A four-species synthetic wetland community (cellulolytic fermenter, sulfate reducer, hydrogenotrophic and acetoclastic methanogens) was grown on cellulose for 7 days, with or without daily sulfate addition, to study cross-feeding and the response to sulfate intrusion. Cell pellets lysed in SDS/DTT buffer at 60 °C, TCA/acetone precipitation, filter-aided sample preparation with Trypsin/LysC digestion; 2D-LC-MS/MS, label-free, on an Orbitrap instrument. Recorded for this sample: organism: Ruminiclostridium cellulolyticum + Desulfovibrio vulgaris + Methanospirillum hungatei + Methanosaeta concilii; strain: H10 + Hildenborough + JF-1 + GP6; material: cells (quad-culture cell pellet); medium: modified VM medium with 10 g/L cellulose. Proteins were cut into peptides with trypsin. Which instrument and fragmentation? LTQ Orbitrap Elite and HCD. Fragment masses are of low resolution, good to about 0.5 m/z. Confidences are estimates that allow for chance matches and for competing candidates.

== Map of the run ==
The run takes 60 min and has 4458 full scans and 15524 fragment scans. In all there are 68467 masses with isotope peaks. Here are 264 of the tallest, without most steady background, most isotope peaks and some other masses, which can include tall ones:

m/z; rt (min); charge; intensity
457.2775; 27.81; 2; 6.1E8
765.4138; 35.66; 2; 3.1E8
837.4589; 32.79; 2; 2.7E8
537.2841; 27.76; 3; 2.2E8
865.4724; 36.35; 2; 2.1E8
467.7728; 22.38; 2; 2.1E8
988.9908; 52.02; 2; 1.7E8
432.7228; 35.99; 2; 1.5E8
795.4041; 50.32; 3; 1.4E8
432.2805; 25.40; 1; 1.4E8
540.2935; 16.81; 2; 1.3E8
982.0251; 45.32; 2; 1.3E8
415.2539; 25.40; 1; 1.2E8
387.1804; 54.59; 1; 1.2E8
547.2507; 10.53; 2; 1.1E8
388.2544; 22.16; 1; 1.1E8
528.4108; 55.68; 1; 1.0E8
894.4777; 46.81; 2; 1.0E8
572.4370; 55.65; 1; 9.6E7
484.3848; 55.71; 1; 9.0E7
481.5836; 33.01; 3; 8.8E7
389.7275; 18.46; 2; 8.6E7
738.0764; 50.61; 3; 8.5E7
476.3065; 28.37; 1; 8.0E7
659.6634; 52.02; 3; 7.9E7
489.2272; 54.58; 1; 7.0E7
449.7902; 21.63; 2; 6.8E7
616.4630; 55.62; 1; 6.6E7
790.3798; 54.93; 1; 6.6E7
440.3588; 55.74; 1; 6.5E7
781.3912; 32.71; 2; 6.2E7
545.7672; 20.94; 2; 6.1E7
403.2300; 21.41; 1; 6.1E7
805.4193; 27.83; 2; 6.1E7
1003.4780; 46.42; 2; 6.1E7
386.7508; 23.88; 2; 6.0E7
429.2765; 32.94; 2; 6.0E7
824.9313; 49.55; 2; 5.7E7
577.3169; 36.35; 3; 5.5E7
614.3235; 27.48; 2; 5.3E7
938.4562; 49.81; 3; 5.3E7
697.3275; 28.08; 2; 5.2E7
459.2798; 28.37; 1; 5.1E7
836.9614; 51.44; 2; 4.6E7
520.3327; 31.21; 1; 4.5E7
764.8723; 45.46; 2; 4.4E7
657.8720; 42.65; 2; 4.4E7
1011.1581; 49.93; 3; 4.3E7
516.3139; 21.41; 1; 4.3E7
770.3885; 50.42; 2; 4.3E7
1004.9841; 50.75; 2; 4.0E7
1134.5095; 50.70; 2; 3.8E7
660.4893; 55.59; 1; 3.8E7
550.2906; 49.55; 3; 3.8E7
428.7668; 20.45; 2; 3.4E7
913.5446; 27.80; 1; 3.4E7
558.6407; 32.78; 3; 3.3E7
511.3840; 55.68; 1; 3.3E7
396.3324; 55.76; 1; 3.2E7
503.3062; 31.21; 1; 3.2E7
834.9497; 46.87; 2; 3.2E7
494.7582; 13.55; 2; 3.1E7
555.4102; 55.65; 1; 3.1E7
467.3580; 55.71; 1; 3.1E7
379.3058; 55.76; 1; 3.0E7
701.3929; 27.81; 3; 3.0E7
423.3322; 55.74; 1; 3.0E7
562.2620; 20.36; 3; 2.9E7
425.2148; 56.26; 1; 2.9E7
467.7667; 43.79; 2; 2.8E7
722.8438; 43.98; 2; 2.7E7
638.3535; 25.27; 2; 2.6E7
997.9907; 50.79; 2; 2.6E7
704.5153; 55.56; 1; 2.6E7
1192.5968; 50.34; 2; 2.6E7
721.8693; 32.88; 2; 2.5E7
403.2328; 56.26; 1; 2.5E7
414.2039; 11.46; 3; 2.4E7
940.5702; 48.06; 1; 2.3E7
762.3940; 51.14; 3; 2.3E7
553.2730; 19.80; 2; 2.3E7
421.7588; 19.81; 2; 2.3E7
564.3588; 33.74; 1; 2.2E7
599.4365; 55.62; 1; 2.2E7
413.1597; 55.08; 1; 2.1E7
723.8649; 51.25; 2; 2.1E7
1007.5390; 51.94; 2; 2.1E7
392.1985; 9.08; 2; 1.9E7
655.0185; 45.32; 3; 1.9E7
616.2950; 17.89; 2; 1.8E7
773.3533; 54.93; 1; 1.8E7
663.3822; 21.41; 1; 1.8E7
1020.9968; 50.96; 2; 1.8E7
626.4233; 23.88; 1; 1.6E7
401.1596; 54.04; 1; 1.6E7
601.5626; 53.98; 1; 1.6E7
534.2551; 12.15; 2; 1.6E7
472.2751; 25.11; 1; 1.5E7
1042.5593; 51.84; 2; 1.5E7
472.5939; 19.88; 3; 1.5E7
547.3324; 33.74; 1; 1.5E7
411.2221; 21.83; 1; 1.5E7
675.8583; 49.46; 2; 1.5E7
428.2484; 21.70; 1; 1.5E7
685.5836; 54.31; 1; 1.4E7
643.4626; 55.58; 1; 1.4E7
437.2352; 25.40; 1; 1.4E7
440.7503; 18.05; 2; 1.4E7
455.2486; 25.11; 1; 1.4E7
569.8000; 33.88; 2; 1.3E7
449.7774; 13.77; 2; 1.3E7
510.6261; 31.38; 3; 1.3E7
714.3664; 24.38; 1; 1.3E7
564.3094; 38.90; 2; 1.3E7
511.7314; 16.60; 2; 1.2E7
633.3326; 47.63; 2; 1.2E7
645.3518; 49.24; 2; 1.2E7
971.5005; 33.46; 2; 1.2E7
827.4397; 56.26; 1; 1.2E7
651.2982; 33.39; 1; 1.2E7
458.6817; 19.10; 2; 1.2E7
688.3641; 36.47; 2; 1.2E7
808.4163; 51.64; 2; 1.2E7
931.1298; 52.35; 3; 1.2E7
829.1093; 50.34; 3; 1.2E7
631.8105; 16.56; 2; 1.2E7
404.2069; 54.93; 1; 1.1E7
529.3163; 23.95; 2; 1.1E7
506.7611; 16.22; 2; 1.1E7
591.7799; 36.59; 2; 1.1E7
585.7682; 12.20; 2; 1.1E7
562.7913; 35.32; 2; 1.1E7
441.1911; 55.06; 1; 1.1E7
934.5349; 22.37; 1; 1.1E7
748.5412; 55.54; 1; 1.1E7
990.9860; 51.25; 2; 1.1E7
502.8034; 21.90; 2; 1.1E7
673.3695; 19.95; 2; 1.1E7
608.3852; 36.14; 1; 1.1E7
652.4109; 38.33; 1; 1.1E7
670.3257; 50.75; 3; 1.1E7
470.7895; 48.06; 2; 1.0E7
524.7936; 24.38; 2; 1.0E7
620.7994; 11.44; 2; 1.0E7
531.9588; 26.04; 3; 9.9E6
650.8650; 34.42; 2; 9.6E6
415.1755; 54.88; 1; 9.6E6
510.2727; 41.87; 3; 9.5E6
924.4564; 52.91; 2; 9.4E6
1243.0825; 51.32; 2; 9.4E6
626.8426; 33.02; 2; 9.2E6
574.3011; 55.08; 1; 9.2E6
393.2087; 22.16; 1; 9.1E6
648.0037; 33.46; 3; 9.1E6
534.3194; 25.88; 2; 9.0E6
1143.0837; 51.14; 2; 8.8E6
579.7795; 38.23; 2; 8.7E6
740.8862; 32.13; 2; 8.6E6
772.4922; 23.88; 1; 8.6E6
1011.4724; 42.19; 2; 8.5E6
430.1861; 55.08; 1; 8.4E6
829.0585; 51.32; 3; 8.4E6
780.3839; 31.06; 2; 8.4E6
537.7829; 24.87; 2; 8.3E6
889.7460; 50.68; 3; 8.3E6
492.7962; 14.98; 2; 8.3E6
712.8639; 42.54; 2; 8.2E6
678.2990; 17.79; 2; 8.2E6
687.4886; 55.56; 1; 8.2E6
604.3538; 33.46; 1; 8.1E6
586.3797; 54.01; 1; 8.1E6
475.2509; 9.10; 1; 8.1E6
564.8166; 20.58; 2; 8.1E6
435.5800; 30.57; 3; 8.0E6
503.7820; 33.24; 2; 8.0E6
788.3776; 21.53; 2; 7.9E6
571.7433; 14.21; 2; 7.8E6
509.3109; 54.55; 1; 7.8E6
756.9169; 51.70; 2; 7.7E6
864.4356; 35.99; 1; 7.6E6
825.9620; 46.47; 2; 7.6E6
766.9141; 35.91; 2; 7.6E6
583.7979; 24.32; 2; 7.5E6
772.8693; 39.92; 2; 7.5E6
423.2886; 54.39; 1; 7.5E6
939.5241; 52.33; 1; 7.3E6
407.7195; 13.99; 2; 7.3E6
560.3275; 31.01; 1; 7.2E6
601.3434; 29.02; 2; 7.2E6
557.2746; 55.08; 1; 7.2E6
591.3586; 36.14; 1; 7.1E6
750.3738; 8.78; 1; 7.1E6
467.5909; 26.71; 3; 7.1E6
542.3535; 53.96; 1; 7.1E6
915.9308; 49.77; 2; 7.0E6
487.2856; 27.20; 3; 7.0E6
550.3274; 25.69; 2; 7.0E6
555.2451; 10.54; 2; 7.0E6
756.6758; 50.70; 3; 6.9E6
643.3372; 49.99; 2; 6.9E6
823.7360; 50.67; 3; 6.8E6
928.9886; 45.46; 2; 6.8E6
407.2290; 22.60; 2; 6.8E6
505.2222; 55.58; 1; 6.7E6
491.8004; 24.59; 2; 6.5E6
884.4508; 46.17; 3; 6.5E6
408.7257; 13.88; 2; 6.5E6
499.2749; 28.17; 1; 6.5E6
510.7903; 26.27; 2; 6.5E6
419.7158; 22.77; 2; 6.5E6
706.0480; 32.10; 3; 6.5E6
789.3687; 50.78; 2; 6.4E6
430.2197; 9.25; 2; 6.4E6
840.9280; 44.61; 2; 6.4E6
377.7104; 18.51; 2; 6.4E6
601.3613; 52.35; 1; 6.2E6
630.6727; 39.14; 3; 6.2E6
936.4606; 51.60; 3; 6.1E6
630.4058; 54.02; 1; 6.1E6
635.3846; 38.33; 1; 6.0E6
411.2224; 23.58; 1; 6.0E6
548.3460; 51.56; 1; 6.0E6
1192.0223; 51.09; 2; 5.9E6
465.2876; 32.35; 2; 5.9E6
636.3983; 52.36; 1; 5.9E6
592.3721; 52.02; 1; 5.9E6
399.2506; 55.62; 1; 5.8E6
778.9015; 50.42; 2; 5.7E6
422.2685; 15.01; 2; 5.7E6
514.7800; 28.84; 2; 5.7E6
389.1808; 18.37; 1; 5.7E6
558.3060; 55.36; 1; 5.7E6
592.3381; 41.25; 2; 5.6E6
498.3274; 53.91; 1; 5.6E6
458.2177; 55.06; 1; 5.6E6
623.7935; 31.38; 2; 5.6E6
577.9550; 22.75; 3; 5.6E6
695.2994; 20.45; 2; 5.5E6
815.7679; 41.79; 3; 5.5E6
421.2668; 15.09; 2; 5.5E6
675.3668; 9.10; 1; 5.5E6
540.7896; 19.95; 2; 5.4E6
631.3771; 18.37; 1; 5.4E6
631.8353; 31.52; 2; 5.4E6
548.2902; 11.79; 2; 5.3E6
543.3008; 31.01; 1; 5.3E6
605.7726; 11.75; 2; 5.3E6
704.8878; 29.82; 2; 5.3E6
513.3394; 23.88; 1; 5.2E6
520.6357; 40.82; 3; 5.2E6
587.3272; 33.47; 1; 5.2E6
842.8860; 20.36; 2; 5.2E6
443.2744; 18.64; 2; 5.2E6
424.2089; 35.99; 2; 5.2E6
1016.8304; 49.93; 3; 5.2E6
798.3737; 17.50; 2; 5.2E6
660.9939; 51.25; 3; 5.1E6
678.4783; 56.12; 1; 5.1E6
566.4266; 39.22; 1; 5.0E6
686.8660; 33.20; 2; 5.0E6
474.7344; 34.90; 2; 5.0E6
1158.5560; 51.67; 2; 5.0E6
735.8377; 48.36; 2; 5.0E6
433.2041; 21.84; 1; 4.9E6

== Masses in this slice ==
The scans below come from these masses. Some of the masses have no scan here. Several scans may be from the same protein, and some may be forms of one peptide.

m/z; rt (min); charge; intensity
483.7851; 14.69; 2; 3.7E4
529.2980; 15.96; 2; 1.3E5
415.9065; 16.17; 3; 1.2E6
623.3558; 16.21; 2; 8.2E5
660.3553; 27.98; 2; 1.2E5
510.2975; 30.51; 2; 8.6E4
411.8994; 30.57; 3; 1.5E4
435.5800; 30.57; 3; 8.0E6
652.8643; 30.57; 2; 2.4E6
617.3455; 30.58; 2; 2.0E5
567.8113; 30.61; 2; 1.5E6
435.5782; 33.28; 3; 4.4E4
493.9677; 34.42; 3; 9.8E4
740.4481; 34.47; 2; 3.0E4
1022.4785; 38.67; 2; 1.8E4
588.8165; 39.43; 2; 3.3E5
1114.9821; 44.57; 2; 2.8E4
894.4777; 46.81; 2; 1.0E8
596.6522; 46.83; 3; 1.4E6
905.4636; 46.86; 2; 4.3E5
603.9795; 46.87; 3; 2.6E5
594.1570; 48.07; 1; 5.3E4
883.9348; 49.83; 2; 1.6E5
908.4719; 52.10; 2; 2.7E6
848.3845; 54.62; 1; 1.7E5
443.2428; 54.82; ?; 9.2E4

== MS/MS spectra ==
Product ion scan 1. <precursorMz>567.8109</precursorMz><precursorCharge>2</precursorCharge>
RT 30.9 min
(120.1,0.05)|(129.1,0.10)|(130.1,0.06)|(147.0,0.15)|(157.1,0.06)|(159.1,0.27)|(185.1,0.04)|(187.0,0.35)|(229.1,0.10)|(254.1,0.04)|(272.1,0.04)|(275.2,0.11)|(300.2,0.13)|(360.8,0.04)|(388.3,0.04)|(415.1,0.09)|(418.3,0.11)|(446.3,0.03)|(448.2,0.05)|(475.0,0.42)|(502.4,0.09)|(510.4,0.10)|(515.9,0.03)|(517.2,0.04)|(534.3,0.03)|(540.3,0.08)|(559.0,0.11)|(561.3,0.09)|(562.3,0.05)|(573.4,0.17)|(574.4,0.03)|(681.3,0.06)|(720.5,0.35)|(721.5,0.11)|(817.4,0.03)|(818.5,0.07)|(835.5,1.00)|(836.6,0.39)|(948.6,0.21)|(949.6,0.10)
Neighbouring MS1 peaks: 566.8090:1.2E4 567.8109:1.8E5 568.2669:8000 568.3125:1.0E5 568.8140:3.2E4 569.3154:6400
Assignment: DAIDFANLKK
Probability correct: 0.99
Annotation:
* 120.1 = immonium F
* 129.1 = y1-H2O
* 147.0 = y1
* 159.1 = a2
* 187.0 = b2
* 272.1 = a3
* 275.2 = y2
* 300.2 = b3
* 360.8 = y6++
* 388.3 = y3
* 415.1 = b4
* 418.3 = y7++
* 475.0 = y8++
* 502.4 = y4
* 510.4 = y9++
* 534.3 = a5
* 559.0 = precursor-H2O++
* 573.4 = y5
* 574.4 = y5 isotope
* 720.5 = y6
* 721.5 = y6 isotope
* 817.4 = y7-H2O
* 818.5 = y7-NH3
* 835.5 = y7
* 836.6 = y7 isotope
* 948.6 = y8
* 949.6 = y8 isotope

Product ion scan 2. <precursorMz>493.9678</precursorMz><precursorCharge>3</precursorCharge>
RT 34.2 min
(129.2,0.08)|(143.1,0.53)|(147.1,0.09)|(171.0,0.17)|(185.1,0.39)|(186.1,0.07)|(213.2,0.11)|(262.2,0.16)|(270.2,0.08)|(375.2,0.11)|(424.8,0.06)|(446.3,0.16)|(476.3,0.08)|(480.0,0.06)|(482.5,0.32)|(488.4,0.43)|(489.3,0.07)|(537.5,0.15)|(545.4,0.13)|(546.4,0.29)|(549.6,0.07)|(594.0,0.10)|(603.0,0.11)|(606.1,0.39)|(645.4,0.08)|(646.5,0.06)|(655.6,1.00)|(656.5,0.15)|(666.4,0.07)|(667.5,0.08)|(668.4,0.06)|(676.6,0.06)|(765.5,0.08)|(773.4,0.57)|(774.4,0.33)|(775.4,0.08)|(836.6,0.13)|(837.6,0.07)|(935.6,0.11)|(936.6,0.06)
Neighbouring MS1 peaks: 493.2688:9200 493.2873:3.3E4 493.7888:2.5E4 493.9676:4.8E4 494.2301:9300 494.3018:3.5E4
Assignment: GIVLREPAVVAIDK
Probability correct: 0.99
Annotation:
* 129.2 = y1-H2O
* 143.1 = a2
* 147.1 = y1
* 171.0 = b2
* 262.2 = y2
* 270.2 = b3
* 375.2 = y3
* 446.3 = y4
* 545.4 = y5
* 549.6 = y10++
* 606.1 = y11++
* 655.6 = y12++
* 667.5 = b13++
* 765.5 = b7
* 836.6 = b8
* 837.6 = b8 isotope
* 935.6 = b9
* 936.6 = b9 isotope

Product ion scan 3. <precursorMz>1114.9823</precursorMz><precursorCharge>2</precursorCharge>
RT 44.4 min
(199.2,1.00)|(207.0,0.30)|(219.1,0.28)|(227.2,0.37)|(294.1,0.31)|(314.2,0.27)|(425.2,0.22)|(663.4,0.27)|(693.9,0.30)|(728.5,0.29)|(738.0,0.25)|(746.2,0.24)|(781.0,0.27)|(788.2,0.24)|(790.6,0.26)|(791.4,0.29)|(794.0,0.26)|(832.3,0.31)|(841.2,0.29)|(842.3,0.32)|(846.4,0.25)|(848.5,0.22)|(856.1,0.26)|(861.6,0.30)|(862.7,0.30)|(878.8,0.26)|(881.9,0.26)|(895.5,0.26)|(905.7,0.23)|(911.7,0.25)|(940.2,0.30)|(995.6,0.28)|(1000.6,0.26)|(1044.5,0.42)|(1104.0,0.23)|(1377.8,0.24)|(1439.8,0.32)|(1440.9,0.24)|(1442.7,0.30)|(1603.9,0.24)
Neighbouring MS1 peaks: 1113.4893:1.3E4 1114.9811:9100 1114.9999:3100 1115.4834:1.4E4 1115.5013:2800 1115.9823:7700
Assignment: IISSGSEIGNHSWAYDSMSGM
Probability correct: 0.90
Annotation:
* 199.2 = a2
* 207.0 = y2
* 227.2 = b2
* 294.1 = y3
* 314.2 = b3
* 425.2 = y4
* 790.6 = y7
* 861.6 = y8
* 1439.8 = b14
* 1440.9 = b14 isotope
* 1442.7 = y13

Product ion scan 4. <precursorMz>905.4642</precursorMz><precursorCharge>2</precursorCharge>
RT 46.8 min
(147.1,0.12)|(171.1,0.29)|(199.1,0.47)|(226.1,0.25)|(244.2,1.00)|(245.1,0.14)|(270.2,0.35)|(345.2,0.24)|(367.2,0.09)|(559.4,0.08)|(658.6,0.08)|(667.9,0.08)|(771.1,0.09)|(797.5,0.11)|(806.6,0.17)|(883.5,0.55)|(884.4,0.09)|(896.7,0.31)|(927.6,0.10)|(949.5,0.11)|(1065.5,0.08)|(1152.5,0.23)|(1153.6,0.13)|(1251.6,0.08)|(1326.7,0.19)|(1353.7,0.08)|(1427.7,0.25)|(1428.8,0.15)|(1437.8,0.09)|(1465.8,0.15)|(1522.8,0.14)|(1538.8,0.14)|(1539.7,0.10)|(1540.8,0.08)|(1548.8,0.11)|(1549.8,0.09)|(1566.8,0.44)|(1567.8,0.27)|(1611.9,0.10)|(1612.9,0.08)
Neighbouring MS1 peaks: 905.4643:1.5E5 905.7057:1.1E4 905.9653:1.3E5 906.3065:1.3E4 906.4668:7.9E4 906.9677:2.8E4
Assignment: VVALTFDDGPDVTLTPK with a sodium ion in place of a proton (+21.982 Da); the site is not settled
Probability correct: 0.90
Annotation:
* 147.1 = y1
* 171.1 = a2
* 199.1 = b2
* 226.1 = y2-H2O
* 244.2 = y2
* 270.2 = b3
* 345.2 = y3
* 559.4 = y5
* 658.6 = y6
* 771.1 = y14++
* 797.5 = y15-H2O++
* 806.6 = y15++
* 883.5 = b8
* 884.4 = b8 isotope
* 896.7 = precursor-H2O++
* 927.6 = y9
* 1152.5 = b11
* 1153.6 = b11 isotope
* 1251.6 = b12
* 1326.7 = y12
* 1427.7 = y13
* 1428.8 = y13 isotope
* 1465.8 = b14
* 1522.8 = y14-H2O
* 1538.8 = a15
* 1548.8 = b15-H2O
* 1549.8 = b15-H2O isotope
* 1566.8 = b15
* 1567.8 = b15 isotope
* 1611.9 = y15
* 1612.9 = y15 isotope

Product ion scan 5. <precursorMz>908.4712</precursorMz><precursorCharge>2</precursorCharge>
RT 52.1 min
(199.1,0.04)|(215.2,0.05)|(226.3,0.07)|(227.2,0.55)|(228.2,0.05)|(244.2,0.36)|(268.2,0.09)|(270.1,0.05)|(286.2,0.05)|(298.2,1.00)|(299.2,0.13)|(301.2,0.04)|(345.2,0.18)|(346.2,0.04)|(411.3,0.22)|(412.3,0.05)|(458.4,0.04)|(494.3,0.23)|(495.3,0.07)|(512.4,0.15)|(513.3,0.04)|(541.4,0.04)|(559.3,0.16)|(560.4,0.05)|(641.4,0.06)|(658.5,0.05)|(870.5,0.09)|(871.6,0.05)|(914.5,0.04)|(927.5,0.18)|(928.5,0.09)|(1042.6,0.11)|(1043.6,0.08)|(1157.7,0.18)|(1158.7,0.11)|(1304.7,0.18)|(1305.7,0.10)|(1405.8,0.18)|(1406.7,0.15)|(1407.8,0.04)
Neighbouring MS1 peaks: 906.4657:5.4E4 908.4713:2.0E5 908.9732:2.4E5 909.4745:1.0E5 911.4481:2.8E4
Relative to scan 4, the neutral mass is about 6.01 Da heavier. Shared peaks include that scan's y2, y3, y5, y6 and y9.
Assignment: (fo)-VVALTFDDGPDVTLTPK
Probability correct: 0.80
Annotation:
* 199.1 = a2
* 226.3 = y2-H2O
* 227.2 = b2
* 244.2 = y2
* 270.1 = a3
* 298.2 = b3
* 345.2 = y3
* 411.3 = b4
* 412.3 = b4 isotope
* 458.4 = y4
* 494.3 = b5-H2O
* 512.4 = b5
* 513.3 = b5 isotope
* 541.4 = y5-H2O
* 559.3 = y5
* 560.4 = y5 isotope
* 641.4 = b6-H2O
* 658.5 = y6
* 870.5 = y8
* 927.5 = y9
* 1042.6 = y10
* 1157.7 = y11
* 1304.7 = y12
* 1305.7 = y12 isotope
* 1405.8 = y13
* 1406.7 = y13 isotope

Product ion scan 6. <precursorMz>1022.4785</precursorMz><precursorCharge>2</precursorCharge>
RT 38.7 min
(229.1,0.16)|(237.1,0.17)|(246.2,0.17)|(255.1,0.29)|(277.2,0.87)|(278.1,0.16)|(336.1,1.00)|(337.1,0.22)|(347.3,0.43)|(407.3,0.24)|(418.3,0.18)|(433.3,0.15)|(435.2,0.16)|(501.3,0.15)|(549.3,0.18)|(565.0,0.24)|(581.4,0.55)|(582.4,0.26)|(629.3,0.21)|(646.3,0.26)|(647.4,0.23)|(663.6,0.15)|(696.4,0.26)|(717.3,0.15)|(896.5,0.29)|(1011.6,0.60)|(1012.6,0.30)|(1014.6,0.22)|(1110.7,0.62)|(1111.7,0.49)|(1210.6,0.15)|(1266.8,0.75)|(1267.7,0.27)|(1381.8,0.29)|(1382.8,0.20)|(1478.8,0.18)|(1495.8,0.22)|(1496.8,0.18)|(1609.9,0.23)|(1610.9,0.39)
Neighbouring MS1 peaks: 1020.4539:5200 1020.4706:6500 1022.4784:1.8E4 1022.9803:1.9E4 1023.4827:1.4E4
Assignment: YGDVNNDGVVDSIDYATVK
Probability correct: 0.99
Annotation:
* 246.2 = y2
* 336.1 = b3
* 347.3 = y3
* 407.3 = a4
* 418.3 = y4
* 435.2 = b4
* 549.3 = b5
* 581.4 = y5
* 582.4 = y5 isotope
* 646.3 = b6-NH3
* 696.4 = y6
* 896.5 = y8
* 1011.6 = y9
* 1012.6 = y9 isotope
* 1110.7 = y10
* 1111.7 = y10 isotope
* 1266.8 = y12
* 1267.7 = y12 isotope
* 1381.8 = y13
* 1382.8 = y13 isotope
* 1478.8 = y14-NH3
* 1495.8 = y14
* 1496.8 = y14 isotope
* 1609.9 = y15

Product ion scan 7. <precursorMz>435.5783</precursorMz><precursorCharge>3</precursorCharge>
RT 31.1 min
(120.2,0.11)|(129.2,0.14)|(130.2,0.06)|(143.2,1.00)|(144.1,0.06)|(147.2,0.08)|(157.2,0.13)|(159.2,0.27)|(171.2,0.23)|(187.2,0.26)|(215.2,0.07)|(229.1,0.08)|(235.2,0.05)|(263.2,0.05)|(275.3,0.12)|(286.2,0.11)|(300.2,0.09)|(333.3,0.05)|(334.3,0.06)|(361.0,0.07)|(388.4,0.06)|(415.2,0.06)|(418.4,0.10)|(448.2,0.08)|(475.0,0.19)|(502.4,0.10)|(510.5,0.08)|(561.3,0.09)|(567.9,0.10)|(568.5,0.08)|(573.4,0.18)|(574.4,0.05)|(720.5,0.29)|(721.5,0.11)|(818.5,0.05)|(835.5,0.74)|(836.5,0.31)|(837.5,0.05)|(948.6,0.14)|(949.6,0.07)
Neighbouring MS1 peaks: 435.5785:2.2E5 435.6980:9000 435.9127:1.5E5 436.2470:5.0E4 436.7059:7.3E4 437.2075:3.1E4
Relative to scan 1, the neutral mass is about 170.11 Da heavier. Recurring here: that scan's y5, y6, y6++, y7, y7++, y8, y8++ and y9++.
Assignment: AVDAIDFANLKK
Probability correct: 0.99
Annotation:
* 120.2 = immonium F
* 129.2 = y1-H2O or y2-H2O++
* 143.2 = a2
* 147.2 = y1
* 171.2 = b2
* 275.3 = y2
* 286.2 = b3
* 361.0 = y6++
* 388.4 = y3
* 418.4 = y7++
* 475.0 = y8++
* 502.4 = y4
* 510.5 = y9++
* 567.9 = y10++
* 573.4 = y5
* 574.4 = y5 isotope
* 720.5 = y6
* 721.5 = y6 isotope
* 818.5 = y7-NH3
* 835.5 = y7
* 836.5 = y7 isotope
* 948.6 = y8
* 949.6 = y8 isotope

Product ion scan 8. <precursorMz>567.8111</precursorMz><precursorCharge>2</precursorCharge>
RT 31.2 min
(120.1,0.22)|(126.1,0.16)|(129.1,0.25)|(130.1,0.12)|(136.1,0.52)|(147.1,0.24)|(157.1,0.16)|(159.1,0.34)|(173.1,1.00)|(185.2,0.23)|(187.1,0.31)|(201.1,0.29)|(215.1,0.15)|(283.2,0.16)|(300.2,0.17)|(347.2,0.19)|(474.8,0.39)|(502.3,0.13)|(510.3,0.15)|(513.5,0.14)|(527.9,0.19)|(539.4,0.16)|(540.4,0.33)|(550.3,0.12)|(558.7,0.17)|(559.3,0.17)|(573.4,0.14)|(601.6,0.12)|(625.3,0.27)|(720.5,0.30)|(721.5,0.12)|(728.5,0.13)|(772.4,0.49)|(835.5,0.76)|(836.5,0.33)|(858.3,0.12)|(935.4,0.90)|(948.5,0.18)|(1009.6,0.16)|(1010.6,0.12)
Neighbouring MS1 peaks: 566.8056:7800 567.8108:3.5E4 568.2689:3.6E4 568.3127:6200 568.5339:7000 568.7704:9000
The same precursor as scan 1 and at about the same time. Shared peaks include that scan's y1, y4, y5, y6, y7, y8, y8++ and y9++.
Assignment: DAIDFANLKK
Probability correct: 0.99
Annotation:
* 120.1 = immonium F
* 129.1 = y1-H2O
* 147.1 = y1
* 159.1 = a2
* 187.1 = b2
* 283.2 = b3-NH3
* 300.2 = b3
* 474.8 = y8++
* 502.3 = y4
* 510.3 = y9++
* 558.7 = precursor-H2O++
* 573.4 = y5
* 720.5 = y6
* 721.5 = y6 isotope
* 835.5 = y7
* 836.5 = y7 isotope
* 948.5 = y8

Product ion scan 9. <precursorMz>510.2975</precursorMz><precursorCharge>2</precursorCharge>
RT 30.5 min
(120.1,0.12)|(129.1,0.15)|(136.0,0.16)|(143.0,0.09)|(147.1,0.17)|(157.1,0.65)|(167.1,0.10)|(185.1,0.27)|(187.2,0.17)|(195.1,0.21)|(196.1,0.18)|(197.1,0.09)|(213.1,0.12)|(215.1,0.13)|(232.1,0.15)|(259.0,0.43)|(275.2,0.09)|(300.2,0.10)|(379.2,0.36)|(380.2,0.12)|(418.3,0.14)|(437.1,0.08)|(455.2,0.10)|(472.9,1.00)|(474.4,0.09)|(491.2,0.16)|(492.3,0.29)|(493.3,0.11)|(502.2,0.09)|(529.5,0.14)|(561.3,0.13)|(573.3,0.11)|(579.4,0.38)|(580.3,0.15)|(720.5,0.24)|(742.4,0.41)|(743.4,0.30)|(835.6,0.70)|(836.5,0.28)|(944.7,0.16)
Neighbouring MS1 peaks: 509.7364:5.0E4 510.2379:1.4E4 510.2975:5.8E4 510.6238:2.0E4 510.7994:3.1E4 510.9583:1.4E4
Compared with scan 1, this peptide measures about 115.03 Da lighter. Shared peaks include that scan's y1, y2, y4, y5, y6, y7 and y7++. Shifted by that mass: scan 1's b3 to 185.1 (b2 here), b4 to 300.2 (b3 here).
Assignment: AIDFANLKK
Probability correct: 0.99
Annotation:
* 120.1 = immonium F
* 129.1 = y1-H2O
* 147.1 = y1
* 157.1 = a2
* 167.1 = b2-H2O
* 185.1 = b2
* 275.2 = y2
* 300.2 = b3
* 418.3 = y7++
* 502.2 = y4
* 573.3 = y5
* 720.5 = y6
* 835.6 = y7
* 836.5 = y7 isotope

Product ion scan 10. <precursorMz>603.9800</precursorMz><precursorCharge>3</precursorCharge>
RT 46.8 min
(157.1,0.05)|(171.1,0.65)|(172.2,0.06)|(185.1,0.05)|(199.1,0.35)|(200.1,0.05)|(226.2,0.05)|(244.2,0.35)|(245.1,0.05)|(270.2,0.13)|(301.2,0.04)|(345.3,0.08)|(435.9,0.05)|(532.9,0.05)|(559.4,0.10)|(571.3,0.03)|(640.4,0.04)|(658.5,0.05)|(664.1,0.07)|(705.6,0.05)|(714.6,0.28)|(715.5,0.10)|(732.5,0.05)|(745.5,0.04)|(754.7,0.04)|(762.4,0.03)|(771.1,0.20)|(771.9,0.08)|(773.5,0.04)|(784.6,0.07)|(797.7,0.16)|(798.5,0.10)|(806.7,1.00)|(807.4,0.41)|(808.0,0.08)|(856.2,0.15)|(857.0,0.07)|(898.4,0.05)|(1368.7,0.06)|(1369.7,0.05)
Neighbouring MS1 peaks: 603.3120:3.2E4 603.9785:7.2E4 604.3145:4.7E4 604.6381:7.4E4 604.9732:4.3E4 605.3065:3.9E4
Same neutral mass as scan 4, in a different charge state and at about the same time. A modification may sit on another residue here, which would move the fragments between the two sites. Recurring here: scan 4's b2, b3, y2, y3, y5, y6, y14++ and y15++.
Assignment: VVALTFDDGPDVTLTPK + a sodium ion in place of a proton (+21.982 Da) (site open)
Probability correct: 0.90
Annotation:
* 171.1 = a2
* 199.1 = b2
* 226.2 = y2-H2O
* 244.2 = y2
* 270.2 = b3
* 345.3 = y3
* 435.9 = y8++
* 532.9 = y10++
* 559.4 = y5
* 640.4 = y6-H2O
* 658.5 = y6
* 664.1 = y12++
* 714.6 = y13++
* 771.1 = y14++
* 773.5 = y7
* 797.7 = y15-H2O++
* 806.7 = y15++
* 856.2 = y16++

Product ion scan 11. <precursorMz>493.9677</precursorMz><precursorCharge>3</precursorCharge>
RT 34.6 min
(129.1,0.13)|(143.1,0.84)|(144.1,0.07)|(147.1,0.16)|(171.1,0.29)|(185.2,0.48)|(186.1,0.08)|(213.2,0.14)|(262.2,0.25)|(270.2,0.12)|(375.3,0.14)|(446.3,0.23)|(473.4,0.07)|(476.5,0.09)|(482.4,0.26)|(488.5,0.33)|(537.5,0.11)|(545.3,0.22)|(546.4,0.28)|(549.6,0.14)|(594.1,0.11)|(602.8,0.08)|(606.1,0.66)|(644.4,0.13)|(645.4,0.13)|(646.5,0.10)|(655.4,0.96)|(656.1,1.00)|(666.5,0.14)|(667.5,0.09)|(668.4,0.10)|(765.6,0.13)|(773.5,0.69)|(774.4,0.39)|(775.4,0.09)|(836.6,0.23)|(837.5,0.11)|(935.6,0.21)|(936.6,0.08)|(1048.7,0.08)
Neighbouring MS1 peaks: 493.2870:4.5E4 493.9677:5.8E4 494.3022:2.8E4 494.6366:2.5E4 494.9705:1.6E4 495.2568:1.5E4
Same precursor as scan 2 and at about the same time. Recurring here: that scan's y1, y2, y3, y4, y5, y10++, y11++ and y12++.
Assignment: GIVLREPAVVAIDK
Probability correct: 0.99
Annotation:
* 129.1 = y1-H2O
* 143.1 = a2
* 147.1 = y1
* 171.1 = b2
* 262.2 = y2
* 270.2 = b3
* 375.3 = y3
* 446.3 = y4
* 545.3 = y5
* 549.6 = y10++
* 606.1 = y11++
* 644.4 = y6
* 655.4 = y12++
* 668.4 = b6
* 765.6 = b7
* 836.6 = b8
* 837.5 = b8 isotope
* 935.6 = b9
* 936.6 = b9 isotope

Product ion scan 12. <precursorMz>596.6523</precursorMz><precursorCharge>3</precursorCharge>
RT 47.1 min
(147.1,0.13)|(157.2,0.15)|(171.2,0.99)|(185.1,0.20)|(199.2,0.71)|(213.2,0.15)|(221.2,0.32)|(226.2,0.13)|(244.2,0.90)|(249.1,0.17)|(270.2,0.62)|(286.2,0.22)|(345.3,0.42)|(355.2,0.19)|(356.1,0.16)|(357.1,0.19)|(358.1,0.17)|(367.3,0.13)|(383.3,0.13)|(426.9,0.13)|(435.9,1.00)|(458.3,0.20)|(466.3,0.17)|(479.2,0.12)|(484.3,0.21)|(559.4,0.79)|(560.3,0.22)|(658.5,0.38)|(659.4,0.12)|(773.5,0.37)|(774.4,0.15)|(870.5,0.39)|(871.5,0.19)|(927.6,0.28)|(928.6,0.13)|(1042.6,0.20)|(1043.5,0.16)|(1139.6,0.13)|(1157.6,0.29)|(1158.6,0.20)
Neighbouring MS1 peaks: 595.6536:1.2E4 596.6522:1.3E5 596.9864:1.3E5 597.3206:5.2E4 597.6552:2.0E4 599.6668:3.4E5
Compared with scan 4, the neutral mass is about 21.98 Da lighter. The peaks in common include scan 4's b2, b3, y1, y2, y3, y5, y6 and y9.
Assignment: VVALTFDDGPDVTLTPK
Probability correct: 0.99
Annotation:
* 147.1 = y1
* 171.2 = a2
* 199.2 = b2
* 226.2 = y2-H2O
* 244.2 = y2
* 270.2 = b3
* 345.3 = y3
* 383.3 = b4
* 426.9 = y8-H2O++
* 435.9 = y8++
* 458.3 = y4
* 466.3 = b5-H2O
* 484.3 = b5
* 559.4 = y5
* 560.3 = y5 isotope
* 658.5 = y6
* 659.4 = y6 isotope
* 773.5 = y7
* 774.4 = y7 isotope
* 870.5 = y8
* 871.5 = y8 isotope
* 927.6 = y9
* 928.6 = y9 isotope
* 1042.6 = y10
* 1043.5 = y10 isotope
* 1139.6 = y11-H2O
* 1157.6 = y11
* 1158.6 = y11 isotope

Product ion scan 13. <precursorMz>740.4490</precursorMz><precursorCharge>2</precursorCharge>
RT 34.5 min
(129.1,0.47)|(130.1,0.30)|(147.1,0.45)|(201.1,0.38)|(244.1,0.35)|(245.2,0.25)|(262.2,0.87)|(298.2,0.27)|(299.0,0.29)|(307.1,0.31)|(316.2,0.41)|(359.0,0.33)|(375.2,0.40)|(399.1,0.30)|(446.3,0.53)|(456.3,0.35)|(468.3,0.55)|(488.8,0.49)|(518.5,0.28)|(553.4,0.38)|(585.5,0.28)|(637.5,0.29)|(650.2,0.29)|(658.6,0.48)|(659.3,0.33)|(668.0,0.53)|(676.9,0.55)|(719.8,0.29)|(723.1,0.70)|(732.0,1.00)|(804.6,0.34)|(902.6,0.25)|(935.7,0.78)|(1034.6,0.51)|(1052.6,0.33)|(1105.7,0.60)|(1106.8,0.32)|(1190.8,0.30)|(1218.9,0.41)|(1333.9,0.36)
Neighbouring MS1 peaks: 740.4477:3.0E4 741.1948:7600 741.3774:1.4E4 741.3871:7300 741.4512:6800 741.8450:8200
Same neutral mass as scan 2, at another charge and at about the same time. The peaks in common include scan 2's b9, y1, y2, y3 and y4.
Assignment: GIVLREPAVVAIDK
Probability correct: 0.90
Annotation:
* 129.1 = y1-H2O
* 147.1 = y1
* 262.2 = y2
* 375.2 = y3
* 446.3 = y4
* 468.3 = b9++
* 553.4 = b11++
* 935.7 = b9
* 1034.6 = b10
* 1105.7 = b11
* 1106.8 = b11 isotope
* 1190.8 = a12
* 1218.9 = b12
* 1333.9 = b13

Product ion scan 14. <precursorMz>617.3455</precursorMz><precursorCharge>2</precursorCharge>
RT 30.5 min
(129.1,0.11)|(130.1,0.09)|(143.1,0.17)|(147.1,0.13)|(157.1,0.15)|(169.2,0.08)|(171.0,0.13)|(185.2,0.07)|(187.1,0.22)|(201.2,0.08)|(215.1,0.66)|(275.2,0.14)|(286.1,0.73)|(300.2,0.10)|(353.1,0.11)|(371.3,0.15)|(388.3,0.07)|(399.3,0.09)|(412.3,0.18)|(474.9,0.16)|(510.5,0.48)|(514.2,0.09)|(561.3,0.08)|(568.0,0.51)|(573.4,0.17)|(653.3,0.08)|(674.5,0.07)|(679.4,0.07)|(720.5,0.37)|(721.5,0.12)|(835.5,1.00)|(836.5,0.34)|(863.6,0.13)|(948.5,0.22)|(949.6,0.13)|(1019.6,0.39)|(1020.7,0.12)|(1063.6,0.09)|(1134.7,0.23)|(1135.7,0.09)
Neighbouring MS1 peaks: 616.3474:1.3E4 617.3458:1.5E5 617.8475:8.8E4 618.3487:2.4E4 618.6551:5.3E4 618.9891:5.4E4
Relative to scan 7, this peptide measures about 71.04 Da lighter. The two peak together, so the shorter may have broken off the longer in the ion source. Recurring here: scan 7's y3, y5, y6, y7, y8, y8++, y9++ and y10++. Shifted by that mass: scan 7's b3 to 215.1 (b2 here).
Assignment: VDAIDFANLKK
Probability correct: 0.99
Annotation:
* 129.1 = y1-H2O
* 147.1 = y1
* 187.1 = a2
* 215.1 = b2
* 275.2 = y2
* 286.1 = b3
* 371.3 = a4 or y3-NH3
* 388.3 = y3
* 399.3 = b4
* 474.9 = y8++
* 510.5 = y9++
* 514.2 = b5
* 568.0 = y10++
* 573.4 = y5
* 720.5 = y6
* 721.5 = y6 isotope
* 835.5 = y7
* 836.5 = y7 isotope
* 948.5 = y8
* 949.6 = y8 isotope
* 1019.6 = y9
* 1020.7 = y9 isotope
* 1134.7 = y10
* 1135.7 = y10 isotope

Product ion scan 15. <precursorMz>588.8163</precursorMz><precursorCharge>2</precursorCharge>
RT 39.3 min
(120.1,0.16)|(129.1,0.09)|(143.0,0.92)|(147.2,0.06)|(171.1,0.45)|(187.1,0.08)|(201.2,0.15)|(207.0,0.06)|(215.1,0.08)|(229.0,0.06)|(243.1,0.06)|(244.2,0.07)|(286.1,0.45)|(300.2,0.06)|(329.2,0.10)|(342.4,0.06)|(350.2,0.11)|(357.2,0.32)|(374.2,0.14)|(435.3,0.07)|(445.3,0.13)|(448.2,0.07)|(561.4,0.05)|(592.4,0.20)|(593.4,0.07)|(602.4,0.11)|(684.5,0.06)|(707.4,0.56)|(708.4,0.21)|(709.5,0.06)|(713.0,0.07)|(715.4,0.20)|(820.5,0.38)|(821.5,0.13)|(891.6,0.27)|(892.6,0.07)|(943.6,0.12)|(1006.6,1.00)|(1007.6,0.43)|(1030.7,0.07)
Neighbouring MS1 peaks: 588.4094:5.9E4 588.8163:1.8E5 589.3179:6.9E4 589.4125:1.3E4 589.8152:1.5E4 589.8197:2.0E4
Compared with scan 7, the neutral mass is about 128.10 Da lighter. Recurring here: scan 7's b2, b3 and y1. Moved by the same mass: that scan's y4 to 374.2 (y3 here), y5 to 445.3 (y4 here), y6 to 592.4 (y5 here), y7 to 707.4 (y6 here), y8 to 820.5 (y7 here).
Assignment: AVDAIDFANLK
Probability correct: 0.99
Annotation:
* 120.1 = immonium F
* 129.1 = y1-H2O
* 143.0 = a2
* 147.2 = y1
* 171.1 = b2
* 243.1 = y2-NH3
* 286.1 = b3
* 329.2 = a4
* 357.2 = b4
* 374.2 = y3
* 445.3 = y4
* 592.4 = y5
* 593.4 = y5 isotope
* 707.4 = y6
* 708.4 = y6 isotope
* 820.5 = y7
* 821.5 = y7 isotope
* 891.6 = y8
* 892.6 = y8 isotope
* 1006.6 = y9
* 1007.6 = y9 isotope
* 1030.7 = b10

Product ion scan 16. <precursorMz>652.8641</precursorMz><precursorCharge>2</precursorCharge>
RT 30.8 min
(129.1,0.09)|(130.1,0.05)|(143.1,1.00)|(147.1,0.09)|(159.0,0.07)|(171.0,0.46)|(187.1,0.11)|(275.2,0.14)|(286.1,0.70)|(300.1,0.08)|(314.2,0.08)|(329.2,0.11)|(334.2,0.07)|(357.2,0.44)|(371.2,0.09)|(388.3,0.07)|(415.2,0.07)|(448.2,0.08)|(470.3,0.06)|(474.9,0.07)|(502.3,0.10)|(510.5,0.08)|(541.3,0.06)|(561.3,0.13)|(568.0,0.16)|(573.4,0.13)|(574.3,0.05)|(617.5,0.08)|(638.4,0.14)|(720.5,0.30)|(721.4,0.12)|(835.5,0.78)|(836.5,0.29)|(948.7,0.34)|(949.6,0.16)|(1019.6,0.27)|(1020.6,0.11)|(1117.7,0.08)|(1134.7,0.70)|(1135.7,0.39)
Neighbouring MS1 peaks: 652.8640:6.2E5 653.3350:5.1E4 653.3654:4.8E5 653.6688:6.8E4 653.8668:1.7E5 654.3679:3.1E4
The same neutral mass as scan 7, at another charge and at about the same time. Shared peaks include scan 7's y4, y5, y6, y7, y8, y8++, y9++ and y10++.
Assignment: AVDAIDFANLKK
Probability correct: 0.99
Annotation:
* 129.1 = y1-H2O
* 143.1 = a2
* 147.1 = y1
* 171.0 = b2
* 275.2 = y2
* 286.1 = b3
* 329.2 = a4
* 357.2 = b4
* 371.2 = y3-NH3
* 388.3 = y3
* 470.3 = b5
* 474.9 = y8++
* 502.3 = y4
* 510.5 = y9++
* 568.0 = y10++
* 573.4 = y5
* 574.3 = y5 isotope
* 617.5 = y11++
* 720.5 = y6
* 721.4 = y6 isotope
* 835.5 = y7
* 836.5 = y7 isotope
* 948.7 = y8
* 949.6 = y8 isotope
* 1019.6 = y9
* 1020.6 = y9 isotope
* 1117.7 = y10-NH3
* 1134.7 = y10
* 1135.7 = y10 isotope

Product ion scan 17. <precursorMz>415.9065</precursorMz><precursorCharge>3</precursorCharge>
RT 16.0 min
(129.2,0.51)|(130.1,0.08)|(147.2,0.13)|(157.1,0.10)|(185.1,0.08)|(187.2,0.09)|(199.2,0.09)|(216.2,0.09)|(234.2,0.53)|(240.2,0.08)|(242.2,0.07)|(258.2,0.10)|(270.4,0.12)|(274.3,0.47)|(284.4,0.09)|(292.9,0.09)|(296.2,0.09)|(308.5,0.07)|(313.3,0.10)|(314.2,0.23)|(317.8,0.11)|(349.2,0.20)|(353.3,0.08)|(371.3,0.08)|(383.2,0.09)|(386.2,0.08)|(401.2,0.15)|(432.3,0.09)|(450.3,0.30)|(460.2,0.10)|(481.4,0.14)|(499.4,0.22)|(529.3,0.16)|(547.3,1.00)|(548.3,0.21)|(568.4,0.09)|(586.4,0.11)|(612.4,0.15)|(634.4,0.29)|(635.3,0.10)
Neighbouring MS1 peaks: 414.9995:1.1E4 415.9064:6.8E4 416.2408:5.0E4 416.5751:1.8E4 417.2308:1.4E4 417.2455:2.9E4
Assignment: IKGVTLSPTDSK
Probability correct: 0.99
Annotation:
* 129.2 = y1-H2O
* 147.2 = y1
* 234.2 = y2
* 242.2 = b2
* 274.3 = y5++
* 308.5 = y6-H2O++
* 317.8 = y6++
* 349.2 = y3
* 432.3 = y4-H2O
* 450.3 = y4
* 481.4 = b5-H2O
* 499.4 = b5
* 529.3 = y5-H2O
* 547.3 = y5
* 548.3 = y5 isotope
* 612.4 = b6
* 634.4 = y6
* 635.3 = y6 isotope

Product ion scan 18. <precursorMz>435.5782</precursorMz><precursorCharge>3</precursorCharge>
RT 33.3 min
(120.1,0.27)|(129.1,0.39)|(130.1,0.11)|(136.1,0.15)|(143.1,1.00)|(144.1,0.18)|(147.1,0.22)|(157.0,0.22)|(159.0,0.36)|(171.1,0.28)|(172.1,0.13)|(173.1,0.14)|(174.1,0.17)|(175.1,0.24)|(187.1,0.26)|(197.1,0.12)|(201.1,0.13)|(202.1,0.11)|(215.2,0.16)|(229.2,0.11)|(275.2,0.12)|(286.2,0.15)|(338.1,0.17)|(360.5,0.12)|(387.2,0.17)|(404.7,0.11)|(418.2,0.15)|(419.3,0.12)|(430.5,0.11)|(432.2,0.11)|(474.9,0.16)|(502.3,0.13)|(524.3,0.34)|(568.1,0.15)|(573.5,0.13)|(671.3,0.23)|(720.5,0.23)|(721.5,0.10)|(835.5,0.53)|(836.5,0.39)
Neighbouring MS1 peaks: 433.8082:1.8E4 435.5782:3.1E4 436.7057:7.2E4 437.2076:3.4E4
The same precursor as scan 7, but 2 min later. Recurring here: that scan's y2, y4, y5, y6, y7, y7++, y8++ and y10++.
Assignment: AVDAIDFANLKK
Probability correct: 0.99
Annotation:
* 120.1 = immonium F
* 129.1 = y1-H2O
* 143.1 = a2
* 147.1 = y1
* 171.1 = b2
* 275.2 = y2
* 286.2 = b3
* 418.2 = y7++
* 474.9 = y8++
* 502.3 = y4
* 568.1 = y10++
* 573.5 = y5
* 720.5 = y6
* 721.5 = y6 isotope
* 835.5 = y7

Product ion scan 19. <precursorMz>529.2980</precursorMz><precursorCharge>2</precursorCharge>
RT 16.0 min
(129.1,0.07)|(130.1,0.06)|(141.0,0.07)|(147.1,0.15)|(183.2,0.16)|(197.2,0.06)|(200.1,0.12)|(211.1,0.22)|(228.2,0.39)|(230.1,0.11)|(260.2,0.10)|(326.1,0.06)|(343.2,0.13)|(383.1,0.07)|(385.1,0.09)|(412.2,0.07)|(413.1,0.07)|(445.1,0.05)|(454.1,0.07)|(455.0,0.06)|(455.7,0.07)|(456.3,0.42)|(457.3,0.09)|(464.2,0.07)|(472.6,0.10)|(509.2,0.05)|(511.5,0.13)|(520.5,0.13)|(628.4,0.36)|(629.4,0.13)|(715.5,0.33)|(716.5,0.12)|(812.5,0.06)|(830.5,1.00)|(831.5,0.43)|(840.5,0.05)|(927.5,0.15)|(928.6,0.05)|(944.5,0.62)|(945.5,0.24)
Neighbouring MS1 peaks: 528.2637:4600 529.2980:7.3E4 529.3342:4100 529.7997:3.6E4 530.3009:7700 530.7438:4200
Assignment: INDSTAPVIK
Probability correct: 0.99
Annotation:
* 129.1 = y1-H2O
* 147.1 = y1
* 200.1 = a2
* 211.1 = b2-NH3
* 228.2 = b2
* 260.2 = y2
* 326.1 = b3-NH3
* 343.2 = b3
* 412.2 = b4-H2O
* 413.1 = b4-NH3
* 456.3 = y4
* 457.3 = y4 isotope
* 520.5 = precursor-H2O++
* 628.4 = y6
* 629.4 = y6 isotope
* 715.5 = y7
* 716.5 = y7 isotope
* 812.5 = y8-H2O
* 830.5 = y8
* 831.5 = y8 isotope
* 927.5 = y9-NH3
* 928.6 = y9-NH3 isotope
* 944.5 = y9
* 945.5 = y9 isotope

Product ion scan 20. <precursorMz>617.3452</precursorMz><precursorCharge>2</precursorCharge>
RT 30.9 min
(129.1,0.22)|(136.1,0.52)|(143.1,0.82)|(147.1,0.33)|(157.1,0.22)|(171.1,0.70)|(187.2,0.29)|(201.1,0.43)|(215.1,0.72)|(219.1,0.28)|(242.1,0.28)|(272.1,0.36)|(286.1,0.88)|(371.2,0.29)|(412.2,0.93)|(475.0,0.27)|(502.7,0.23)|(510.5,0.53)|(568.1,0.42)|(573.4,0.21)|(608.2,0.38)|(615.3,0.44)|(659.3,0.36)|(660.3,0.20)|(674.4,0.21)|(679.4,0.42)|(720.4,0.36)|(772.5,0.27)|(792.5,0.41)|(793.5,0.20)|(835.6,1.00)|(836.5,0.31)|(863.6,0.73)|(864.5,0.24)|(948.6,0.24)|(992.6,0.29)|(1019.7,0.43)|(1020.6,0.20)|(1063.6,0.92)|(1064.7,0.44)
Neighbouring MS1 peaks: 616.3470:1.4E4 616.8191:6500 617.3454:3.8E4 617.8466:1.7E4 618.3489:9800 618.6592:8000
The same precursor as scan 14 and at about the same time. Shared peaks include scan 14's y5, y6, y7, y8, y8++, y9, y9++ and y10++.
Assignment: VDAIDFANLKK
Probability correct: 0.99
Annotation:
* 129.1 = y1-H2O
* 147.1 = y1
* 187.2 = a2
* 215.1 = b2
* 286.1 = b3
* 371.2 = a4 or y3-NH3
* 475.0 = y8++
* 510.5 = y9++
* 568.1 = y10++
* 573.4 = y5
* 608.2 = precursor-H2O++
* 720.4 = y6
* 835.6 = y7
* 836.5 = y7 isotope
* 948.6 = y8
* 1019.7 = y9
* 1020.6 = y9 isotope

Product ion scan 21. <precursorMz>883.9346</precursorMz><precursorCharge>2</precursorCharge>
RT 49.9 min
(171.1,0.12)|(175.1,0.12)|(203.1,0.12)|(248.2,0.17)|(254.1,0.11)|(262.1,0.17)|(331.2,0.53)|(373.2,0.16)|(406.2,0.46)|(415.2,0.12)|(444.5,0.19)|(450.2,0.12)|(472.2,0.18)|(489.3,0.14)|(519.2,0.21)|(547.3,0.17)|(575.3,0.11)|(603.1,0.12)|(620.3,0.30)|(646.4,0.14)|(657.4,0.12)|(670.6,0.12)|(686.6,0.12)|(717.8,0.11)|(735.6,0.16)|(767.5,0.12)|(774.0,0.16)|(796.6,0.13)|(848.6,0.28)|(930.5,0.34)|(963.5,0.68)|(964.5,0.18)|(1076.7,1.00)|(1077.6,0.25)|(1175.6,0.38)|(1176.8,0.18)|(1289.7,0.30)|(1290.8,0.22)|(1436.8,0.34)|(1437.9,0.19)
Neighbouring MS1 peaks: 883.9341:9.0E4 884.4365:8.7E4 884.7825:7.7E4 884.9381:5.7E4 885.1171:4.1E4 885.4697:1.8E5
Assignment: MAQFNVIDLDTISGDK
Probability correct: 0.99
Annotation:
* 175.1 = a2
* 203.1 = b2
* 262.1 = y2
* 331.2 = b3
* 406.2 = y4
* 450.2 = a4
* 519.2 = y5
* 575.3 = b5-NH3
* 620.3 = y6
* 735.6 = y7
* 774.0 = y14-H2O++
* 848.6 = y8
* 963.5 = y9
* 964.5 = y9 isotope
* 1076.7 = y10
* 1077.6 = y10 isotope
* 1175.6 = y11
* 1176.8 = y11 isotope
* 1289.7 = y12
* 1290.8 = y12 isotope
* 1436.8 = y13
* 1437.9 = y13 isotope

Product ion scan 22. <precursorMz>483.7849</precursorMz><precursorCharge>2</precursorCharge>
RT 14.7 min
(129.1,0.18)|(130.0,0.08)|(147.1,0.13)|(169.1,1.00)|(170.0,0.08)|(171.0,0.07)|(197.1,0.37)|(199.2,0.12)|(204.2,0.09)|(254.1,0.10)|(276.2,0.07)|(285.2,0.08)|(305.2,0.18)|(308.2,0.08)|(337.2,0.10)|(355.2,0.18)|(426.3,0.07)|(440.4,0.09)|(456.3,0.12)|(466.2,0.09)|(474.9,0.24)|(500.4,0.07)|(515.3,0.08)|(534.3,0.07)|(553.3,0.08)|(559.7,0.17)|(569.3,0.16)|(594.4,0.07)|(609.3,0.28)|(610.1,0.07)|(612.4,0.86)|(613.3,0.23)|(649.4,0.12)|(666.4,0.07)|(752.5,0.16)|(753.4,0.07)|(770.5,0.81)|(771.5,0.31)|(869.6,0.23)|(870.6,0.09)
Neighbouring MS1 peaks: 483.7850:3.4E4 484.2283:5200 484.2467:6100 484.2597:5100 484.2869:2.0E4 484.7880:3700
Assignment: PVGTPPITGK
Probability correct: 0.99
Annotation:
* 129.1 = y1-H2O
* 147.1 = y1
* 169.1 = a2
* 197.1 = b2
* 204.2 = y2
* 254.1 = b3
* 305.2 = y3
* 337.2 = b4-H2O
* 355.2 = b4
* 426.3 = y9-H2O++
* 474.9 = precursor-H2O++
* 515.3 = y5
* 594.4 = y6-H2O
* 612.4 = y6
* 613.3 = y6 isotope
* 752.5 = y8-H2O
* 770.5 = y8
* 771.5 = y8 isotope
* 869.6 = y9
* 870.6 = y9 isotope

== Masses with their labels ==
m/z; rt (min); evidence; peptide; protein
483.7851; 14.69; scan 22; PVGTPPITGK; cellulase (B8I593)
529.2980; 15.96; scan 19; INDSTAPVIK; cellulase (B8I593)
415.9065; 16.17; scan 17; IKGVTLSPTDSK; cellulase (B8I593)
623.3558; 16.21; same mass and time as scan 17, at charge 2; IKGVTLSPTDSK; cellulase (B8I593)
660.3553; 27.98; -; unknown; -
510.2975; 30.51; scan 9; AIDFANLKK; cellulase (B8I593)
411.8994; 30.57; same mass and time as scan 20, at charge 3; VDAIDFANLKK; cellulase (B8I593)
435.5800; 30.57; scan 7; AVDAIDFANLKK; cellulase (B8I593)
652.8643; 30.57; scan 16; AVDAIDFANLKK; cellulase (B8I593)
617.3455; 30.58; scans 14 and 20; VDAIDFANLKK; cellulase (B8I593)
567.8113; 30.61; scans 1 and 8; DAIDFANLKK; cellulase (B8I593)
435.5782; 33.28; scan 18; AVDAIDFANLKK; cellulase (B8I593)
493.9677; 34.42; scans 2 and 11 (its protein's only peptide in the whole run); GIVLREPAVVAIDK; mreB (rests on one peptide)
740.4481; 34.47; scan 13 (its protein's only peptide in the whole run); GIVLREPAVVAIDK; mreB (rests on one peptide)
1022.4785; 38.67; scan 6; YGDVNNDGVVDSIDYATVK; cellulase (B8I593)
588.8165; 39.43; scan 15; AVDAIDFANLK; cellulase (B8I593)
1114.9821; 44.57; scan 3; IISSGSEIGNHSWAYDSMSGM; cellulase (B8I593)
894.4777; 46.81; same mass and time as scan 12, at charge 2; VVALTFDDGPDVTLTPK; cellulase (B8I593)
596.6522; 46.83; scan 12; VVALTFDDGPDVTLTPK; cellulase (B8I593)
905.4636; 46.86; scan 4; VVALTFDDGPDVTLTPK with a sodium ion in place of a proton (+21.982 Da); the site is not settled; cellulase (B8I593)
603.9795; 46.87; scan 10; VVALTFDDGPDVTLTPK plus a sodium ion in place of a proton (+21.982 Da), site not determined; cellulase (B8I593)
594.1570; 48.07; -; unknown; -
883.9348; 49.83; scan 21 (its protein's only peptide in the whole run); MAQFNVIDLDTISGDK; greA (rests on one peptide)
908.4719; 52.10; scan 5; (fo)-VVALTFDDGPDVTLTPK (uncertain); cellulase (B8I593), if the peptide is right
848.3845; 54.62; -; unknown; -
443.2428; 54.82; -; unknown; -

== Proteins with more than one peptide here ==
- Scans 1, 3, 4, 6, 7, 8, 9, 10, 12, 14, 15, 16, 17, 18, 19, 20 and 22: 11 peptides of cellulase (Ccel_0286, B8I593). These scans cover residues 36-54, 76-87, 96-122, 143-152, 154-174 and 291-302 of its 308 residues. Scan 5 may belong here too.